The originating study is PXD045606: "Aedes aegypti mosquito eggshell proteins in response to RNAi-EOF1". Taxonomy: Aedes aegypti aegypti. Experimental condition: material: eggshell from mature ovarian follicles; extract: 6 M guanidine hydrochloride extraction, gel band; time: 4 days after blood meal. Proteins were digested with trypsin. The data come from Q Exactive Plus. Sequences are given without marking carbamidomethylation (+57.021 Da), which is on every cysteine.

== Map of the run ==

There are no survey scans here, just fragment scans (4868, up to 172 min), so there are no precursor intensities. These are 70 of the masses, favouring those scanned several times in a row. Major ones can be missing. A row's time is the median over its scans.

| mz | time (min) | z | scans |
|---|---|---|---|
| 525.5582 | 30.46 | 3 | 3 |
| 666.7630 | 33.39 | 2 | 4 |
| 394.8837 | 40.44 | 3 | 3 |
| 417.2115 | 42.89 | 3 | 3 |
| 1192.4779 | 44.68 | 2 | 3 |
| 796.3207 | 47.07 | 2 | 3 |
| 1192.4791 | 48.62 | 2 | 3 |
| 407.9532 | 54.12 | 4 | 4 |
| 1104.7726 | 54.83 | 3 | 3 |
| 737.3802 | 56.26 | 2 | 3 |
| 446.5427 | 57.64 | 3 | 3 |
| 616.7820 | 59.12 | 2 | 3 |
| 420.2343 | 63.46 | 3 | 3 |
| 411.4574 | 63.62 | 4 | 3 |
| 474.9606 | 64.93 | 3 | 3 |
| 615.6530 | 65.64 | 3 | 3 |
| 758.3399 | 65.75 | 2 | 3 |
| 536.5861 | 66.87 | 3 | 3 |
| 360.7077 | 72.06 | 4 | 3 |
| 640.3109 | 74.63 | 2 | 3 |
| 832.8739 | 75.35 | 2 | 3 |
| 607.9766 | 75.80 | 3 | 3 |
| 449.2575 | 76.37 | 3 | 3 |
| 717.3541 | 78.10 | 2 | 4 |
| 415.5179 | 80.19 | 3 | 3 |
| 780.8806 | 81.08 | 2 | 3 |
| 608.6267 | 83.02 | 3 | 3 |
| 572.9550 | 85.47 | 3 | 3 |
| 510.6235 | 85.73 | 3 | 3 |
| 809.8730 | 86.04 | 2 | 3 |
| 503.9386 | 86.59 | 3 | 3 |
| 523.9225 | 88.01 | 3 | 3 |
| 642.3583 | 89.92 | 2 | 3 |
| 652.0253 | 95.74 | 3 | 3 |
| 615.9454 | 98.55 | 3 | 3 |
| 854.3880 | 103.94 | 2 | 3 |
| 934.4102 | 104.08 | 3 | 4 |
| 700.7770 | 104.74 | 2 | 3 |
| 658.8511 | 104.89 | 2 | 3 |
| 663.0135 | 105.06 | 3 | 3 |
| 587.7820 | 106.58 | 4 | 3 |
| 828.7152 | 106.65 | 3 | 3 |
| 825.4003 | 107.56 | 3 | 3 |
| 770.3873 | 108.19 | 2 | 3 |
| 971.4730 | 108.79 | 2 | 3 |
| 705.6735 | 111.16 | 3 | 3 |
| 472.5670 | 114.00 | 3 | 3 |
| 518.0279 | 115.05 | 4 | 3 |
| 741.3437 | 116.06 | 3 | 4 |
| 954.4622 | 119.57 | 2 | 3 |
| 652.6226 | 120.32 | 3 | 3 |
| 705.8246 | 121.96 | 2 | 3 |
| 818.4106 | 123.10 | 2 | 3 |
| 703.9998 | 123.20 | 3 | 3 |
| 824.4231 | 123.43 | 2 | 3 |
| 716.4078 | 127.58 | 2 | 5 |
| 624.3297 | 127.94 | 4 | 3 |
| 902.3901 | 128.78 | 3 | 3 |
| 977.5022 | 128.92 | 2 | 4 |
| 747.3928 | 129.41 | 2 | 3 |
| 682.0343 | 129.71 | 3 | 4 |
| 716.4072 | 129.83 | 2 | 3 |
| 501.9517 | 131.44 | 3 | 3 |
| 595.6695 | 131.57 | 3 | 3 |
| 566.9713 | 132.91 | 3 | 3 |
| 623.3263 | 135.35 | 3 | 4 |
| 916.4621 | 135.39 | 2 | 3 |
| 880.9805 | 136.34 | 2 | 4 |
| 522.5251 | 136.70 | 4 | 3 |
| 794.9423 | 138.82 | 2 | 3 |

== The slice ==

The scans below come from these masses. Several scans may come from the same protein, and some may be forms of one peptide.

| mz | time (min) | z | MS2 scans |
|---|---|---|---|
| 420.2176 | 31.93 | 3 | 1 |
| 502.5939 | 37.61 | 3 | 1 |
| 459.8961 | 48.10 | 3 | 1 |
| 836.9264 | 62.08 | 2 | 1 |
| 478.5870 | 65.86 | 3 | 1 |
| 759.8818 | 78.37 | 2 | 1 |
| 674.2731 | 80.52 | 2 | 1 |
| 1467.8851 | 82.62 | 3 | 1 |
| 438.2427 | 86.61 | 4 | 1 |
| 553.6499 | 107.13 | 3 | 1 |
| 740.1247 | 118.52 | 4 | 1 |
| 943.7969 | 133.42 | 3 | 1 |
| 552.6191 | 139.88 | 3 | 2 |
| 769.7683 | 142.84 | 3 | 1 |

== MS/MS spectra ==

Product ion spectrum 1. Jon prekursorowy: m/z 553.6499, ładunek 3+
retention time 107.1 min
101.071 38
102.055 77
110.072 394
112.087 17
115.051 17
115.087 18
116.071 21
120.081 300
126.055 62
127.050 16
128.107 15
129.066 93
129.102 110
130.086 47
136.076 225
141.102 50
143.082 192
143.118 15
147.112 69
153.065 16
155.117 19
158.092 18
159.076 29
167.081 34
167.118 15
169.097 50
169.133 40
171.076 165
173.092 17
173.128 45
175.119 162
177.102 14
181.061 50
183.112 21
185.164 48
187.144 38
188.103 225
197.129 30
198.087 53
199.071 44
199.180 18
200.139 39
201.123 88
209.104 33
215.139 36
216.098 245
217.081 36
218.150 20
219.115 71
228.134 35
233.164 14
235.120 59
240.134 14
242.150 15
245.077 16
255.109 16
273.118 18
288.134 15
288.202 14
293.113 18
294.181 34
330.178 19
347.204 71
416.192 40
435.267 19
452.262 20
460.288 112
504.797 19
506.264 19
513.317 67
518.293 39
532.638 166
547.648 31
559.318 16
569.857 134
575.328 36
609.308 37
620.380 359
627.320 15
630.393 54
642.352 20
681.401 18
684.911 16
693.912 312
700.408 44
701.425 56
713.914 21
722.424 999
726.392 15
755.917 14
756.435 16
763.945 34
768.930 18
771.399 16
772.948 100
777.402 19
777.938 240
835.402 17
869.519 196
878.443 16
Peptide: NTGFTLRPAAGLLTAR
ID confidence: 99%
Source protein: Tyrosine 3-monooxygenase (23687518, A0A1S4G5Q1)
Ion assignments: {"y14 2+": 722.424, "y12 2+": 620.380, "y13 2+": 693.912, "imm(F)": 120.081, "b2": 216.098, "a2": 188.103, "y9": 869.519, "internal AA": 143.082, "y1": 175.119, "y11 2+": 569.857, "y4": 460.288, "y15 2+": 772.948, "internal AG": 129.066, "y3": 347.204, "y10 2+": 513.317, "y7": 701.425, "y6": 630.393, "b2-H2O": 198.087, "internal PA-CO": 141.102, "internal PA": 169.097, "b2-NH3": 199.071, "internal AG-CO": 101.071, "internal TL-CO": 187.144, "internal TL": 215.139, "y15-H2O 2+": 763.945, "precursor-H2O 3+": 547.648, "internal TL-H2O": 197.129, "internal TG": 159.076, "y14-NH3 2+": 713.914, "y10-NH3 2+": 504.797, "y9 2+": 435.267, "y3-NH3": 330.178, "internal AA-CO": 115.087, "y1-NH3": 158.092, "b3": 273.118, "imm(R-NH3)": 112.087, "internal TA": 173.092, "y13-H2O 2+": 684.911, "b3-H2O": 255.109, "internal AGL": 242.150, "internal PAA": 240.134}

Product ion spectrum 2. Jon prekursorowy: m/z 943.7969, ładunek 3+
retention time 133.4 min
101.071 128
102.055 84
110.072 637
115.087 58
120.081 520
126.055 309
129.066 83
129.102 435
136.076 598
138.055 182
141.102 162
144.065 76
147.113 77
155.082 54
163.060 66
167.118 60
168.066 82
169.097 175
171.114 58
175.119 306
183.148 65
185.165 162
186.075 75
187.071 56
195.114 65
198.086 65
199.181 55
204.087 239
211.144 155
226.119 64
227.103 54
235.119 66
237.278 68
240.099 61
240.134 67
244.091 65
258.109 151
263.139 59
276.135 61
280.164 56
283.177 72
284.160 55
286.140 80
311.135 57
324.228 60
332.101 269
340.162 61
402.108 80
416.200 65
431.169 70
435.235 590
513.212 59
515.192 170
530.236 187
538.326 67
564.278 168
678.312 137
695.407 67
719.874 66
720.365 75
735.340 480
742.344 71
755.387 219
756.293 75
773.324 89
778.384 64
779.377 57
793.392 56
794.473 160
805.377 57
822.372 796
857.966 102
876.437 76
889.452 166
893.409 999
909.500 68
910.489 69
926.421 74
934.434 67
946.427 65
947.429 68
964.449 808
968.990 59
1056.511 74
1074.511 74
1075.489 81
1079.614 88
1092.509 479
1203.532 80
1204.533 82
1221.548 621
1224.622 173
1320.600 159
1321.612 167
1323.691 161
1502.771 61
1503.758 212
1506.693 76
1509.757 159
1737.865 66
Peptide: GNCVVNEKPILVDAVEQAASGNEPYR
ID confidence: 99%
Source protein: AAEL017502-PA (AaeL_AAEL017502, J9HF99)
Ion assignments: {"y8": 893.409, "y9": 964.449, "y7": 822.372, "y11": 1221.548, "imm(Y)": 136.076, "y3": 435.235, "y6": 735.340, "y10": 1092.509, "y1": 175.119, "b3": 332.101, "b14 2+": 755.387, "b5": 530.236, "b11": 1224.622, "y4": 564.278, "y12 isotope": 1321.612, "b12": 1323.691, "b14": 1509.757, "y12": 1320.600, "internal PI": 211.144, "internal EQ": 258.109, "y5": 678.312, "imm(Q)": 101.071, "b7": 773.324, "imm(E)": 102.055, "y11-NH3": 1204.533, "y10-NH3": 1075.489, "y11-H2O": 1203.532, "internal VDA": 286.140, "y14": 1506.693, "b7-NH3": 756.293, "y10-H2O": 1074.511, "b4": 431.169, "y9-NH3": 947.429, "internal PILVD": 538.326, "b13 2+": 719.874, "b16": 1737.865, "y9-H2O": 946.427, "internal PI-CO": 183.148, "internal NE": 244.091, "internal EQ-H2O": 240.099, "internal PIL": 324.228, "b18 2+": 968.990, "b5-NH3": 513.212, "internal AV": 171.114, "internal DA": 187.071, "internal EP": 227.103}

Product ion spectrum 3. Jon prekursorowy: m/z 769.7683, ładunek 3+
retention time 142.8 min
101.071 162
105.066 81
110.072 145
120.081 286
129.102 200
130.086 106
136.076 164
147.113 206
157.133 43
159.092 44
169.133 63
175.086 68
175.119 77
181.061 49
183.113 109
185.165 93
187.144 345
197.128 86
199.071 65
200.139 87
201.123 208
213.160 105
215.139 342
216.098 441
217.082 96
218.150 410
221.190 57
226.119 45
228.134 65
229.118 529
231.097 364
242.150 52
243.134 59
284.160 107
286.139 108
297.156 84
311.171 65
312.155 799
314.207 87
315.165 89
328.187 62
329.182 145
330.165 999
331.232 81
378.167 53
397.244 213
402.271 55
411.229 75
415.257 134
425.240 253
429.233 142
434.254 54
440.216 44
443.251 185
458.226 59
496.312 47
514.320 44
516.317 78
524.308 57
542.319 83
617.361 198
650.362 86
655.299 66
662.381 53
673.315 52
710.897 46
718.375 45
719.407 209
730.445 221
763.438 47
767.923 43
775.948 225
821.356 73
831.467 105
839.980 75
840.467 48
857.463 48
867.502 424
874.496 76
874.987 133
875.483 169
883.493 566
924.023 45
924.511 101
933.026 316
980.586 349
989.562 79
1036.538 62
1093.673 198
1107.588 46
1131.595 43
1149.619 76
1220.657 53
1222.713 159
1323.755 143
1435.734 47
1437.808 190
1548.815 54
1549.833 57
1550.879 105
Peptide: LDTLVSQLNTEILHLTNAIAK
ID confidence: 99%
Source protein: Tyrosine 3-monooxygenase (23687518, A0A1S4G5Q1)
Ion assignments: {"b3": 330.165, "b3-H2O": 312.155, "y16 2+": 883.493, "b2": 229.118, "internal SQ": 216.098, "y8": 867.502, "y2": 218.150, "internal TE": 231.097, "y9": 980.586, "internal TL-CO": 187.144, "internal TL": 215.139, "y17 2+": 933.026, "b4-H2O": 425.240, "y14 2+": 775.948, "y7": 730.445, "y13 2+": 719.407, "a2": 201.123, "y1": 147.113, "y1-H2O": 129.102, "y6": 617.361, "y10": 1093.673, "y13": 1437.808, "b4": 443.251, "y16-NH3 2+ isotope": 875.483, "imm(Q)": 101.071, "y11": 1222.713, "imm(H)": 110.072, "internal SQL": 329.182, "y12": 1323.755, "internal DTLV": 429.233, "a4": 415.257, "y16-NH3 2+": 874.987, "y1-NH3": 130.086, "y15-NH3 2+": 831.467, "internal LV": 213.160, "y14": 1550.879, "y17-NH3 2+": 924.511, "internal DT": 217.082, "internal LV-CO": 185.165, "internal VSQ": 315.165, "y2-H2O": 200.139, "y3-NH3": 314.207, "internal TL-H2O": 197.128, "internal VSQ-H2O": 297.156, "b5": 542.319, "y3": 331.232, "y18 2+": 989.562, "y5": 516.317, "y16-H2O 2+": 874.496, "y15 2+": 839.980, "internal DT-H2O": 199.071, "internal LN": 228.134, "internal SQL-H2O": 311.171, "internal EI": 243.134, "internal LNTE": 458.226, "b5-H2O": 524.308, "y4": 402.271, "y8 2+": 434.254, "y12 2+": 662.381, "internal QL": 242.150, "y13-NH3 2+": 710.897, "y17-H2O 2+": 924.023, "a5": 514.320}

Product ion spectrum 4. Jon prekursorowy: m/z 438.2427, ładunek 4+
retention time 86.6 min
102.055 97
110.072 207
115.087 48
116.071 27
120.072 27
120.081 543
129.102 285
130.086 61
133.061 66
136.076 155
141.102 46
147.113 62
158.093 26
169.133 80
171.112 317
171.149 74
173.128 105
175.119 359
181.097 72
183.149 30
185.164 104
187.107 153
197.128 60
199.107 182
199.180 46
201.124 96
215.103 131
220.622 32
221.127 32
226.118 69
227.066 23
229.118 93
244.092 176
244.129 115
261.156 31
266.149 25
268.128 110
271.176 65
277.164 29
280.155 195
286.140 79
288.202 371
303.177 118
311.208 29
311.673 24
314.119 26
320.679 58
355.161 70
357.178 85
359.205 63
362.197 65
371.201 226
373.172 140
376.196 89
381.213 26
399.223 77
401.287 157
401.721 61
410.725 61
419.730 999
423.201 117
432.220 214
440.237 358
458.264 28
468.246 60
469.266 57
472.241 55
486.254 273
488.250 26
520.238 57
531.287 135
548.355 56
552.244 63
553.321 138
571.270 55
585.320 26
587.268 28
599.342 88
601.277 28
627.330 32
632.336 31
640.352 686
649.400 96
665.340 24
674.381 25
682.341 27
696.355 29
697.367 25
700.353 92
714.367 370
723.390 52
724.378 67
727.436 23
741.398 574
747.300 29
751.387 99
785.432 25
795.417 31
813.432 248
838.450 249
Peptide: DKEILDVVPTSIHQR
ID confidence: 99%
Source protein: Fructose-1,6-bisphosphatase isozyme 2 (5568842, A0A903V5R9)
Ion assignments: {"y7 2+": 419.730, "y5": 640.352, "y6": 741.398, "b6": 714.367, "y1": 175.119, "y3": 440.237, "internal PT-CO": 171.112, "b4": 486.254, "y7": 838.450, "b7": 813.432, "y6 2+": 371.201, "imm(H)": 110.072, "y7 3+": 280.155, "internal PT": 199.107, "internal DV-CO": 187.107, "b3": 373.172, "y4": 553.321, "internal DV": 215.103, "y2": 303.177, "b2": 244.129, "internal PTS-H2O": 268.128, "internal SI-CO": 173.128, "imm(E)": 102.055, "internal SI": 201.124, "internal LD": 229.118, "b5": 599.342, "internal VP-CO": 169.133, "internal PTS": 286.140, "internal PTSI": 399.223, "internal PT-H2O": 181.097, "b3-H2O": 355.161, "b2-H2O": 226.118, "y6-NH3": 724.378, "y6-H2O 2+": 362.197, "y7-H2O 2+": 410.725, "internal VP": 197.128, "b4-H2O": 468.246, "y5 2+": 320.679, "y8 2+": 469.266, "y6-H2O": 723.390, "y3 2+": 220.622, "b7-H2O": 795.417, "y4 2+": 277.164, "b6-H2O": 696.355, "y1-NH3": 158.093, "y5-H2O 2+": 311.673}
Apparently also in the isolation window: DQIVDLTVGNNK/3 at m/z 439.23, with y1 147.113, b2 244.092, y2 261.156, b3 357.178, y4 432.220, y5 531.287, b5 571.270, y6 632.336

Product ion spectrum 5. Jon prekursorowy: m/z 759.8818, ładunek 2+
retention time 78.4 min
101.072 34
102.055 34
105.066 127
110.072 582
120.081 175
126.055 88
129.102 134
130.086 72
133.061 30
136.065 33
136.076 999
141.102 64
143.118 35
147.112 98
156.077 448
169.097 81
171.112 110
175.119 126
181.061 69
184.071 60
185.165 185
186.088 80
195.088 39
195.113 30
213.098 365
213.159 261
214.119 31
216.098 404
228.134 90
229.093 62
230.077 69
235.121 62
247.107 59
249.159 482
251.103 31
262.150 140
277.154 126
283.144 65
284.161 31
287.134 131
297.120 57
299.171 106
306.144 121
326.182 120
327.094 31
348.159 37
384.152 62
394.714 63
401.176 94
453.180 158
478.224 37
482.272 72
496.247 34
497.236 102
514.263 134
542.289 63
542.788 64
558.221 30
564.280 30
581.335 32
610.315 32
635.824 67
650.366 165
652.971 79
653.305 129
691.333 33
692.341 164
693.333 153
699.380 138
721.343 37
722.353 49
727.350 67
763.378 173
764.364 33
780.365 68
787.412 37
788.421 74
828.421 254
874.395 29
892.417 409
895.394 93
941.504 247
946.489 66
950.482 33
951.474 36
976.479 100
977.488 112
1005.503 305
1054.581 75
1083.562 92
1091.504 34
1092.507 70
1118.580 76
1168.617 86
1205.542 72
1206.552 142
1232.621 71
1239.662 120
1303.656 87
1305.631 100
Peptide: SQANLIEAQEM(ox)IR
ID confidence: 99%
Source protein: Moesin/ezrin/radixin homolog 1 (Moe, Q170J7)
Ion assignments: {"y7": 892.417, "b2": 216.098, "y8": 1005.503, "y7-CH4SO": 828.421, "y8-CH4SO": 941.504, "y6": 763.378, "y5": 692.341, "y6-CH4SO": 699.380, "b5": 514.263, "b3": 287.134, "y1": 175.119, "y11-CH4SO": 1239.662, "internal ANL": 299.171, "b5-NH3": 497.236, "b4": 401.176, "y11": 1303.656, "y9": 1118.580, "y9-CH4SO": 1054.581, "y10": 1232.621, "b4-NH3": 384.152, "imm(Q)": 101.072, "b5-H2O": 496.247, "imm(E)": 102.055, "b6-NH3": 610.315, "y4": 564.280, "y7-H2O": 874.395}

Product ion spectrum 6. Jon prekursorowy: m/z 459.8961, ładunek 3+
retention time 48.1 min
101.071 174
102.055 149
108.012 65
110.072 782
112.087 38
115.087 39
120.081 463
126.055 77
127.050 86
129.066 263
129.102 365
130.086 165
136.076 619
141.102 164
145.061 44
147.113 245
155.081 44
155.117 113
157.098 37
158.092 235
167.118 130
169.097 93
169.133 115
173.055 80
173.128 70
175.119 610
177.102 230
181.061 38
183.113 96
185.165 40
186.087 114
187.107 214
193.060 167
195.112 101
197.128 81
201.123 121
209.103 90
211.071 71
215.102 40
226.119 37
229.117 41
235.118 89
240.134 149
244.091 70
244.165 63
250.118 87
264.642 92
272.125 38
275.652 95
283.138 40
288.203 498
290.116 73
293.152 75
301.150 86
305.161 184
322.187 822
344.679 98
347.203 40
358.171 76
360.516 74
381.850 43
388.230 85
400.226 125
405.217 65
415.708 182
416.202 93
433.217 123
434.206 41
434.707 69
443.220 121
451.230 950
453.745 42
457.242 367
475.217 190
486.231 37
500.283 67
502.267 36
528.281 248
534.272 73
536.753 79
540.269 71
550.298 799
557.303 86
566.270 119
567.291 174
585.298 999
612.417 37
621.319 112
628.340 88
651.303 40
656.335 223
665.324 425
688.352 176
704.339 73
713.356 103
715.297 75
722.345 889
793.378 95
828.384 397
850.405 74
Peptide: KGDVGAGAGDVEFR
ID confidence: 99%
Source protein: AAEL002047-PA (AaeL_AAEL002047, Q17JC0)
Ion assignments: {"b7": 585.298, "y3": 451.230, "y6": 722.345, "y2": 322.187, "y4": 550.298, "y1": 175.119, "imm(F)": 120.081, "y5": 665.324, "b10": 828.384, "b5": 457.242, "internal VG-CO": 129.102, "internal GA": 129.066, "b6": 528.281, "y1-NH3": 158.092, "b8": 656.335, "internal DV-CO": 187.107, "y2-NH3": 305.161, "b7-H2O": 567.291, "internal GA-CO": 101.071, "imm(E)": 102.055, "y3-H2O": 433.217, "internal VE-CO": 201.123, "internal GAG": 186.087, "b9": 713.356, "y7": 793.378, "y4 2+": 275.652, "b2-NH3": 169.097, "b6 2+": 264.642, "a8": 628.340, "b3": 301.150, "a7": 557.303, "internal GD": 173.055, "b7 2+": 293.152, "y8": 850.405, "y6-H2O": 704.339, "internal AGD": 244.091, "a6": 500.283, "internal GD-CO": 145.061, "internal VE": 229.117, "y3-NH3": 434.206, "b3-H2O": 283.138, "internal DV": 215.102, "internal GDV": 272.125, "imm(R-NH3)": 112.087, "internal VG": 157.098, "y3 2+": 226.119}

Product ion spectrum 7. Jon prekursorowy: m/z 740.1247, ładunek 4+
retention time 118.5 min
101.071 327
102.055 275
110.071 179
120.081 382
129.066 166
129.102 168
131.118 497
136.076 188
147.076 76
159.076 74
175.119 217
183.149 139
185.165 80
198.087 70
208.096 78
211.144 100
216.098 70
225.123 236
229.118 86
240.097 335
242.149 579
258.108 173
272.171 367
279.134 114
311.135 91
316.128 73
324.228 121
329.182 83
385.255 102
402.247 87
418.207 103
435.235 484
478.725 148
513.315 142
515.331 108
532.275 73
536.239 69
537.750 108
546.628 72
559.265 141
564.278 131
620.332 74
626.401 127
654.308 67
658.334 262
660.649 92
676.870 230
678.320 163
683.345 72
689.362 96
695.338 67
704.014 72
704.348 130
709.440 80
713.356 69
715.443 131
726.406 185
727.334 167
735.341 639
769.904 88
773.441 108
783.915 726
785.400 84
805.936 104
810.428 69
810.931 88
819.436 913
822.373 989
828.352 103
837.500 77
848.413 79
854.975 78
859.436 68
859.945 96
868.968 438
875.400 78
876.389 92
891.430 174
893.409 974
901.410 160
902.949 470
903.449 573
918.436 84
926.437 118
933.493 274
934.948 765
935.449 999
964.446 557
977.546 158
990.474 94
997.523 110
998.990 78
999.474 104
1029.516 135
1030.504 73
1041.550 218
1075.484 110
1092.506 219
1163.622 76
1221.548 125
Relative to scan 2, the neutral mass is about 128.10 Da heavier. Shared peaks include scan 2's y4, y5, y6, y7, y8, y9, y10 and y11. Moved by the same mass, divided by the ion's charge: that scan's b4 to 559.265 (b5 here), b5 to 658.334 (b6 here), b13 2+ to 783.915 (b14 2+ here), b14 2+ to 819.436 (b15 2+ here).
Peptide: KGNCVVNEKPILVDAVEQAASGNEPYR
ID confidence: 99%
Source protein: AAEL017502-PA (AaeL_AAEL017502, J9HF99)
Ion assignments: {"y7": 822.373, "y8": 893.409, "b15 2+": 819.436, "b14 2+": 783.915, "y6": 735.341, "y9": 964.446, "y3": 435.235, "b16 2+": 868.968, "a3": 272.171, "internal EQ-H2O": 240.097, "imm(Q)": 101.071, "imm(E)": 102.055, "b17 2+": 933.493, "b6": 658.334, "b12 2+": 676.870, "y10": 1092.506, "y1": 175.119, "imm(Y)": 136.076, "b13 2+": 726.406, "internal EQ": 258.108, "y5": 678.320, "b5": 559.265, "internal PI-CO": 183.149, "b9": 1029.516, "y4": 564.278, "y11": 1221.548, "internal PIL": 324.228, "y10-NH3": 1075.484, "b18 2+": 997.523, "y10-H2O 2+": 537.750, "y3-NH3": 418.207, "internal PI": 211.144, "y8-NH3": 876.389, "b15-NH3 2+": 810.931, "internal VE": 229.118, "y8-H2O": 875.400, "b11 2+": 620.332, "internal AS": 159.076, "b15 3+": 546.628, "internal ASG": 216.098, "internal ASG-H2O": 198.087, "b15-H2O 2+": 810.428}

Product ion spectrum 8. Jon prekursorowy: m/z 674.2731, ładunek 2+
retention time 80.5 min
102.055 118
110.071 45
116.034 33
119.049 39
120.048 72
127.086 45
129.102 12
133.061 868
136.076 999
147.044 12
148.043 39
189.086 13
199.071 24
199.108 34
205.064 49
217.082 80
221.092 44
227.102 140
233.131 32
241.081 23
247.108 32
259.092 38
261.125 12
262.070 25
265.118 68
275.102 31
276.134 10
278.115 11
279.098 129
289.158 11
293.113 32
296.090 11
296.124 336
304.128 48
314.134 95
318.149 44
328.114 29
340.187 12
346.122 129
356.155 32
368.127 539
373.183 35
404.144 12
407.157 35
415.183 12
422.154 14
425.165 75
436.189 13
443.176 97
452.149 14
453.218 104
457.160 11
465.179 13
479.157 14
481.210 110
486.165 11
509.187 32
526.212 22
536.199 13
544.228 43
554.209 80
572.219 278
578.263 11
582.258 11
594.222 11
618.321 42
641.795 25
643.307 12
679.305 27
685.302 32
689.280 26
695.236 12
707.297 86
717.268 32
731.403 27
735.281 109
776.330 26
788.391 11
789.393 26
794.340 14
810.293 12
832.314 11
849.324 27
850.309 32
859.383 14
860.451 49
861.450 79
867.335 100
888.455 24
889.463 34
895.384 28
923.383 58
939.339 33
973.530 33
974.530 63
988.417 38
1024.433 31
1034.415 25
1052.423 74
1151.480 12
Peptide: YGM(ox)LPESEEYN
ID confidence: 99%
Source protein: AAEL017502-PA (AaeL_AAEL017502, J9HF99)
Ion assignments: {"imm(Y)": 136.076, "y1": 133.061, "b3": 368.127, "y2": 296.124, "internal PESEE": 572.219, "internal PE": 227.102, "y2-NH3": 279.098, "internal ESE": 346.122, "imm(E)": 102.055, "b4": 481.210, "internal PESEEY": 735.281, "a4": 453.218, "y7": 867.335, "internal PESE": 443.176, "internal PES": 314.134, "internal ES": 217.082, "y4": 554.209, "y3": 425.165, "b9": 1052.423, "internal EY-CO": 265.118, "b8": 923.383, "internal GM(ox)": 205.064, "b3-CH4SO": 304.128, "b2": 221.092, "internal GM(ox)L": 318.149, "internal EE": 259.092, "y3-H2O": 407.157, "internal PE-CO": 199.108, "y1-NH3": 116.034, "internal SEEY": 509.187, "internal M(ox)L-CO": 233.131, "internal EY": 293.113, "y7-NH3": 850.309, "internal EY-H2O": 275.102, "a9": 1024.433, "internal ESE-H2O": 328.114, "a8": 895.384, "y7-H2O": 849.324, "b7-H2O": 776.330, "b9-H2O": 1034.415, "internal ES-H2O": 199.071, "internal EE-H2O": 241.081, "b7": 794.340, "internal EEY": 422.154, "b8-CH4SO": 859.383, "internal ES-CO": 189.086, "y4-H2O": 536.199, "b10-CH4SO": 1151.480, "b6-CH4SO": 643.307, "internal M(ox)L": 261.125, "internal LPE": 340.187, "internal EEY-H2O": 404.144, "b5": 578.263, "y2-H2O": 278.115}

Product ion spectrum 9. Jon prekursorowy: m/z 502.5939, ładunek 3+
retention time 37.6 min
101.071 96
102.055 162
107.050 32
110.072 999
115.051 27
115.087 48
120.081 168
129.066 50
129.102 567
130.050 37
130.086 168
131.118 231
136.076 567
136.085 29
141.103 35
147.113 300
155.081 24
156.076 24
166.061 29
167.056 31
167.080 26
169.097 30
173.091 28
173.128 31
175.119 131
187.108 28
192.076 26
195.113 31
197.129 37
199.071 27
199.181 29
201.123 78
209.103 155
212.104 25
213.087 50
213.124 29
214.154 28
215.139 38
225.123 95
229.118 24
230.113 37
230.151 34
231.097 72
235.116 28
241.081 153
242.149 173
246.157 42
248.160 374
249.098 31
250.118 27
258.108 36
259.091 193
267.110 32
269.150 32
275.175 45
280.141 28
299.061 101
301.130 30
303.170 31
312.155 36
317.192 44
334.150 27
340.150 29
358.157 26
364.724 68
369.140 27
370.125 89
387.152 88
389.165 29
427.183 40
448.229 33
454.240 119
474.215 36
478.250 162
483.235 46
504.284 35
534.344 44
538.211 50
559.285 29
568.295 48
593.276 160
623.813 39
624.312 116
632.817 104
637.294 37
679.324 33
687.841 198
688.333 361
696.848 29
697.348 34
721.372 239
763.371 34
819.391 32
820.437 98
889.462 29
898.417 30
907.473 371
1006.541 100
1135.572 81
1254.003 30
Peptide: IQEEVSVKDTETK
ID confidence: 99%
Source protein: Moesin/ezrin/radixin homolog 1 (Moe, Q170J7)
Ion assignments: {"y1-H2O": 129.102, "y2": 248.160, "y8": 907.473, "y12-NH3 2+": 688.333, "y1": 147.113, "y6": 721.372, "y12-H2O 2+": 687.841, "b2": 242.149, "y1-NH3": 130.086, "y4": 478.250, "imm(E)": 102.055, "y5": 593.276, "y8 2+": 454.240, "y11 2+": 632.817, "y9": 1006.541, "y7": 820.437, "imm(Q)": 101.071, "b2-NH3": 225.123, "internal QEE": 387.152, "y10 2+": 568.295, "y11-H2O 2+": 623.813, "y2-H2O": 230.151, "y12 2+ isotope": 697.348, "y8-H2O": 889.462, "y12 2+": 696.848, "y10-H2O 2+": 559.285, "a2": 214.154, "internal QEE-H2O": 369.140}

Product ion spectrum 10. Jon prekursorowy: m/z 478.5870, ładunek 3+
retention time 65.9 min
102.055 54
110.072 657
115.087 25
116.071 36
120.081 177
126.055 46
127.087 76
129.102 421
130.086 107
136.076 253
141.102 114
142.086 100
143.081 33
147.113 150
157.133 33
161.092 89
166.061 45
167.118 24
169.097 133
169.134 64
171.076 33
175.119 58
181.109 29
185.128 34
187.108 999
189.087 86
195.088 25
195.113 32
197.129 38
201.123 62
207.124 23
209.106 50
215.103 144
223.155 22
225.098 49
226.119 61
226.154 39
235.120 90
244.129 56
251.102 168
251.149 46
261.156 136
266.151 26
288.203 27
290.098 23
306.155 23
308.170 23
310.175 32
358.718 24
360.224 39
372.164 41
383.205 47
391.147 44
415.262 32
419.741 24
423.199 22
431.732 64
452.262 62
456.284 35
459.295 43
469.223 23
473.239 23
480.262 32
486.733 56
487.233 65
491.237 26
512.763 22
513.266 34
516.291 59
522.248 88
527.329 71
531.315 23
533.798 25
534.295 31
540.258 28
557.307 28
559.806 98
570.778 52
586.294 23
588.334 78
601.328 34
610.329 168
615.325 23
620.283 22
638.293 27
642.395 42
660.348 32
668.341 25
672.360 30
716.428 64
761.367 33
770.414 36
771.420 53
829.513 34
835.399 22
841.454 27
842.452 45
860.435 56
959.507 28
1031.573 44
Peptide: DVTSSDLKEVVNK
ID confidence: 99%
Source protein: Small ribosomal subunit protein eS1 (AAEL005901, Q1HRR3)
Ion assignments: {"a2": 187.108, "y1-H2O": 129.102, "y11 2+": 610.329, "y1": 147.113, "b2": 215.103, "y2": 261.156, "y1-NH3": 130.086, "y10 2+": 559.806, "y5": 588.334, "y6": 716.428, "y9 2+": 516.291, "y2-NH3": 244.129, "imm(E)": 102.055, "internal TSSD": 391.147, "y9": 1031.573, "y4": 459.295, "y3": 360.224, "internal KEVV": 456.284, "y7": 829.513, "y11-H2O 2+": 601.328, "y7 2+": 415.262, "y6 2+": 358.718, "internal SSD": 290.098}

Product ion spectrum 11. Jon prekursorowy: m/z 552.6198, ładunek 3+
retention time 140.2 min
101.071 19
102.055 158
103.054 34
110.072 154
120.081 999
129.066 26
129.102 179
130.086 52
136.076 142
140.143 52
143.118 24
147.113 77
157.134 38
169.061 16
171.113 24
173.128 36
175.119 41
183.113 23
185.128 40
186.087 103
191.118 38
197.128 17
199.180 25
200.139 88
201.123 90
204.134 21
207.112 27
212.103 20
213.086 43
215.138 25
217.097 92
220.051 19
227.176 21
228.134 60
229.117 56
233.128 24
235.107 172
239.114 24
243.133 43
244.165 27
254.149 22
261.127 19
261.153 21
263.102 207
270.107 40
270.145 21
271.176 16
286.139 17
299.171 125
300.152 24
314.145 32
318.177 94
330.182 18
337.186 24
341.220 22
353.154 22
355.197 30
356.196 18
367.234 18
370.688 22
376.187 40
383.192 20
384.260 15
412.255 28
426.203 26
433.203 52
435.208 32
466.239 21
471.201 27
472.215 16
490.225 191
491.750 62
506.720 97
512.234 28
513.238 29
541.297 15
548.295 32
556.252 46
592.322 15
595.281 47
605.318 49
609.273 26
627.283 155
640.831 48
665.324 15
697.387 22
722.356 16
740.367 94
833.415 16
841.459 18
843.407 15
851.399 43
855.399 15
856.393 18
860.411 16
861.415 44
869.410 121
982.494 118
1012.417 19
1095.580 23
Peptide: FDLANLLELHGDGGGK
ID confidence: 99%
Source protein: Small ribosomal subunit protein eS1 (AAEL005901, Q1HRR3)
Ion assignments: {"imm(F)": 120.081, "b2": 263.102, "y6": 490.225, "y1-H2O": 129.102, "a2": 235.107, "imm(E)": 102.055, "y7": 627.283, "imm(H)": 110.072, "internal LAN": 299.171, "y9": 869.410, "y10": 982.494, "internal AN": 186.087, "y4": 318.177, "y8": 740.367, "internal DL-CO": 201.123, "internal NL-CO": 200.139, "y1": 147.113, "y10 2+": 491.750, "internal NL": 228.134, "internal DL": 229.117, "y1-NH3": 130.086, "y5": 433.203, "y12 2+": 605.318, "y13 2+": 640.831, "y9-H2O": 851.399, "internal LE": 243.133, "b3": 376.187, "internal LA": 185.128, "internal LA-CO": 157.134, "y7 2+": 314.145, "y11 2+": 548.295, "y9 2+": 435.208, "internal LANL": 412.255, "y9-H2O 2+": 426.203, "y7-H2O": 609.273, "internal LE-CO": 215.138, "internal LL-CO": 199.180, "y11": 1095.580, "internal NLL": 341.220, "y8 2+": 370.688, "y2": 204.134, "y3": 261.153, "internal LL": 227.176, "y6-H2O": 472.215, "y8-H2O": 722.356}

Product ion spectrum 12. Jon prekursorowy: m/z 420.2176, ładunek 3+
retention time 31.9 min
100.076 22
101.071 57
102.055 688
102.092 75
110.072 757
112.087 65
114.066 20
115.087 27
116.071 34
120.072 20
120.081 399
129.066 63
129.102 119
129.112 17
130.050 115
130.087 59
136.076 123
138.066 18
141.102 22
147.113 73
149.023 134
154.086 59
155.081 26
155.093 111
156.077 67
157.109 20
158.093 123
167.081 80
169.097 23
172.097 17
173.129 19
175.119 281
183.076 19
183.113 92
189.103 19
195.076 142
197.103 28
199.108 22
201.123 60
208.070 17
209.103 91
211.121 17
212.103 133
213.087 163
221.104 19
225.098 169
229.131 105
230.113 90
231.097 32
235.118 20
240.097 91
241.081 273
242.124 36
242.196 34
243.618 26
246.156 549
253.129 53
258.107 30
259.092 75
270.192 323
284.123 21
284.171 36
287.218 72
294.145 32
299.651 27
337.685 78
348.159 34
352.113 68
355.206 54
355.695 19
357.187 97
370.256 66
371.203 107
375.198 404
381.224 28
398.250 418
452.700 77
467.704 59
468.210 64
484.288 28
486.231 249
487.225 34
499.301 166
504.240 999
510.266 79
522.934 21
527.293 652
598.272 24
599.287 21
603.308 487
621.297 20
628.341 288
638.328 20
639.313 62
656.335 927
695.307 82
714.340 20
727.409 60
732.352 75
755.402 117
Peptide: RLQEEVEEAR
ID confidence: 99%
Source protein: Moesin/ezrin/radixin homolog 1 (Moe, Q170J7)
Ion assignments: {"y4": 504.240, "b5": 656.335, "imm(E)": 102.055, "b4": 527.293, "y2": 246.156, "y5": 603.308, "b3": 398.250, "y3": 375.198, "b2": 270.192, "a5": 628.341, "y1": 175.119, "internal EE-H2O": 241.081, "y4-H2O": 486.231, "a4": 499.301, "y1-NH3": 158.093, "b6": 755.402, "y2-NH3": 229.131, "y3-H2O": 357.187, "internal QE-H2O": 240.097, "internal QE-CO": 230.113, "b4-NH3": 510.266, "internal EE": 259.092, "y6": 732.352, "a3": 370.256, "imm(R-NH3)": 112.087, "b5-NH3": 639.313, "a6": 727.409, "imm(Q)": 101.071, "a2": 242.196, "internal EE-CO": 231.097, "internal QE": 258.107, "b3-NH3": 381.224, "y4-H2O 2+": 243.618, "y1-H2O": 157.109, "y6-H2O": 714.340, "b5-H2O": 638.328, "a1": 129.112}

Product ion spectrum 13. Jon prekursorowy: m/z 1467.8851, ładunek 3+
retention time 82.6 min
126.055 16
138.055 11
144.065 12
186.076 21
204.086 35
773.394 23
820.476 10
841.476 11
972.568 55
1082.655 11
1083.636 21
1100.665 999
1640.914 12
Peptide: QLISNLKTIICYKTLLIALIVTFMILIILNLVILVCSK
ID confidence: 60%
Source protein: Uncharacterized protein (110678768, A0A6I8U9B6), if the peptide is right
Ion assignments: {"b19 2+": 1100.665}

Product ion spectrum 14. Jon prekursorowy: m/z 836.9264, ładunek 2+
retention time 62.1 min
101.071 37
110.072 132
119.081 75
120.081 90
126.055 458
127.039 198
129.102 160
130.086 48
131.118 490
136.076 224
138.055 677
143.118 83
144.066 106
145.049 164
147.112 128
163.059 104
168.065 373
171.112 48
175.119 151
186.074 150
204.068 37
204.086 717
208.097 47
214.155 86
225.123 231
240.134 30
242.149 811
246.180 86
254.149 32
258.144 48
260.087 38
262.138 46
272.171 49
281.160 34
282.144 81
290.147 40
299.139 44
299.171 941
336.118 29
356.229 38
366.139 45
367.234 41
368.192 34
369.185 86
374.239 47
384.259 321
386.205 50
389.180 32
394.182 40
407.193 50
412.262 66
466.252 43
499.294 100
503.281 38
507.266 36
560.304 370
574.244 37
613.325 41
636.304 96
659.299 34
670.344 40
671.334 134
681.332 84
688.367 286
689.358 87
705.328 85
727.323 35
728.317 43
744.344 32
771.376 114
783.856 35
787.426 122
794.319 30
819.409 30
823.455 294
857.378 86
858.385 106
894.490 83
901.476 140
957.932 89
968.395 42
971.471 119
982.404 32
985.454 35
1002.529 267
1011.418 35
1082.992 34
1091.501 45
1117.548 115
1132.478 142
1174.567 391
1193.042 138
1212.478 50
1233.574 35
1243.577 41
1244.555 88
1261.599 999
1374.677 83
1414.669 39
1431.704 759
Peptide: LQGISGDTNVQGEQVK
ID confidence: 99%
Source protein: Fructose-1,6-bisphosphatase isozyme 2 (5568842, A0A903V5R9)
Ion assignments: {"y12": 1261.599, "b3": 299.171, "b2": 242.149, "y14": 1431.704, "y11": 1174.567, "y5": 560.304, "y6": 688.367, "y9": 1002.529, "b2-NH3": 225.123, "y1-H2O": 129.102, "y8": 901.476, "b7": 671.334, "y1": 147.112, "y7": 787.426, "y10": 1117.548, "y15-H2O 2+": 771.376, "y2": 246.180, "a2": 214.155, "internal GI-CO": 143.118, "y13": 1374.677, "b3-NH3": 282.144, "internal QGIS": 386.205, "internal GIS": 258.144, "y1-NH3": 130.086, "internal GI": 171.112, "y3": 374.239, "y12-H2O": 1243.577, "y6-H2O": 670.344, "y14-NH3": 1414.669, "y3-H2O": 356.229, "internal SGD": 260.087, "y4": 503.281, "imm(Q)": 101.071, "b3-H2O": 281.160, "internal GIS-H2O": 240.134}

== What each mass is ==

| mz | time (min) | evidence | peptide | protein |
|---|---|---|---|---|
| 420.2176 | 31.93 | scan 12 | RLQEEVEEAR | Moe |
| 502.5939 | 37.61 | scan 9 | IQEEVSVKDTETK | Moe |
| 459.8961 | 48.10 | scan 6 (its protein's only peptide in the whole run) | KGDVGAGAGDVEFR | AAEL002047-PA (Q17JC0) (rests on one peptide) |
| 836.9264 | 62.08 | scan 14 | LQGISGDTNVQGEQVK | Fructose-1,6-bisphosphatase isozyme 2 (A0A903V5R9) |
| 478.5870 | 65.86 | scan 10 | DVTSSDLKEVVNK | AAEL005901 |
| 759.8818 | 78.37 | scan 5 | SQANLIEAQEM(ox)IR | Moe |
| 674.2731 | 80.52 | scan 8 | YGM(ox)LPESEEYN | AAEL017502-PA (J9HF99) |
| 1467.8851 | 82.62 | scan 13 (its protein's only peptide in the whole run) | QLISNLKTIICYKTLLIALIVTFMILIILNLVILVCSK (uncertain) | Uncharacterized protein (A0A6I8U9B6), if the peptide is right (rests on one peptide) |
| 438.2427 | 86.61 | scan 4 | DKEILDVVPTSIHQR | Fructose-1,6-bisphosphatase isozyme 2 (A0A903V5R9) |
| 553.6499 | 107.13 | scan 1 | NTGFTLRPAAGLLTAR | Tyrosine 3-monooxygenase (A0A1S4G5Q1) |
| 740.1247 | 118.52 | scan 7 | KGNCVVNEKPILVDAVEQAASGNEPYR | AAEL017502-PA (J9HF99) |
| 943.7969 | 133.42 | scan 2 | GNCVVNEKPILVDAVEQAASGNEPYR | AAEL017502-PA (J9HF99) |
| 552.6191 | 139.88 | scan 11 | FDLANLLELHGDGGGK | AAEL005901 |
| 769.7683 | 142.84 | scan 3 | LDTLVSQLNTEILHLTNAIAK | Tyrosine 3-monooxygenase (A0A1S4G5Q1) |

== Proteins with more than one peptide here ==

- Scans 1 and 3: 2 peptides of Tyrosine 3-monooxygenase (23687518, A0A1S4G5Q1). These scans cover residues 334-349 and 527-547 of its 553 residues.
- Scans 2, 7 and 8: 3 peptides of AAEL017502-PA (AaeL_AAEL017502, J9HF99). These scans cover residues 73-110 of its 110 residues.
- Scans 4 and 14: 2 peptides of Fructose-1,6-bisphosphatase isozyme 2 (5568842, A0A903V5R9). These scans cover residues 958-973 and 1202-1216 of its 1235 residues.
- Scans 5, 9 and 12: 3 peptides of Moesin/ezrin/radixin homolog 1 (Moe, Q170J7). These scans cover residues 360-372 and 430-452 of its 583 residues.
- Scans 10 and 11: 2 peptides of Small ribosomal subunit protein eS1 (AAEL005901, Q1HRR3). These scans cover residues 178-190 and 226-241 of its 270 residues.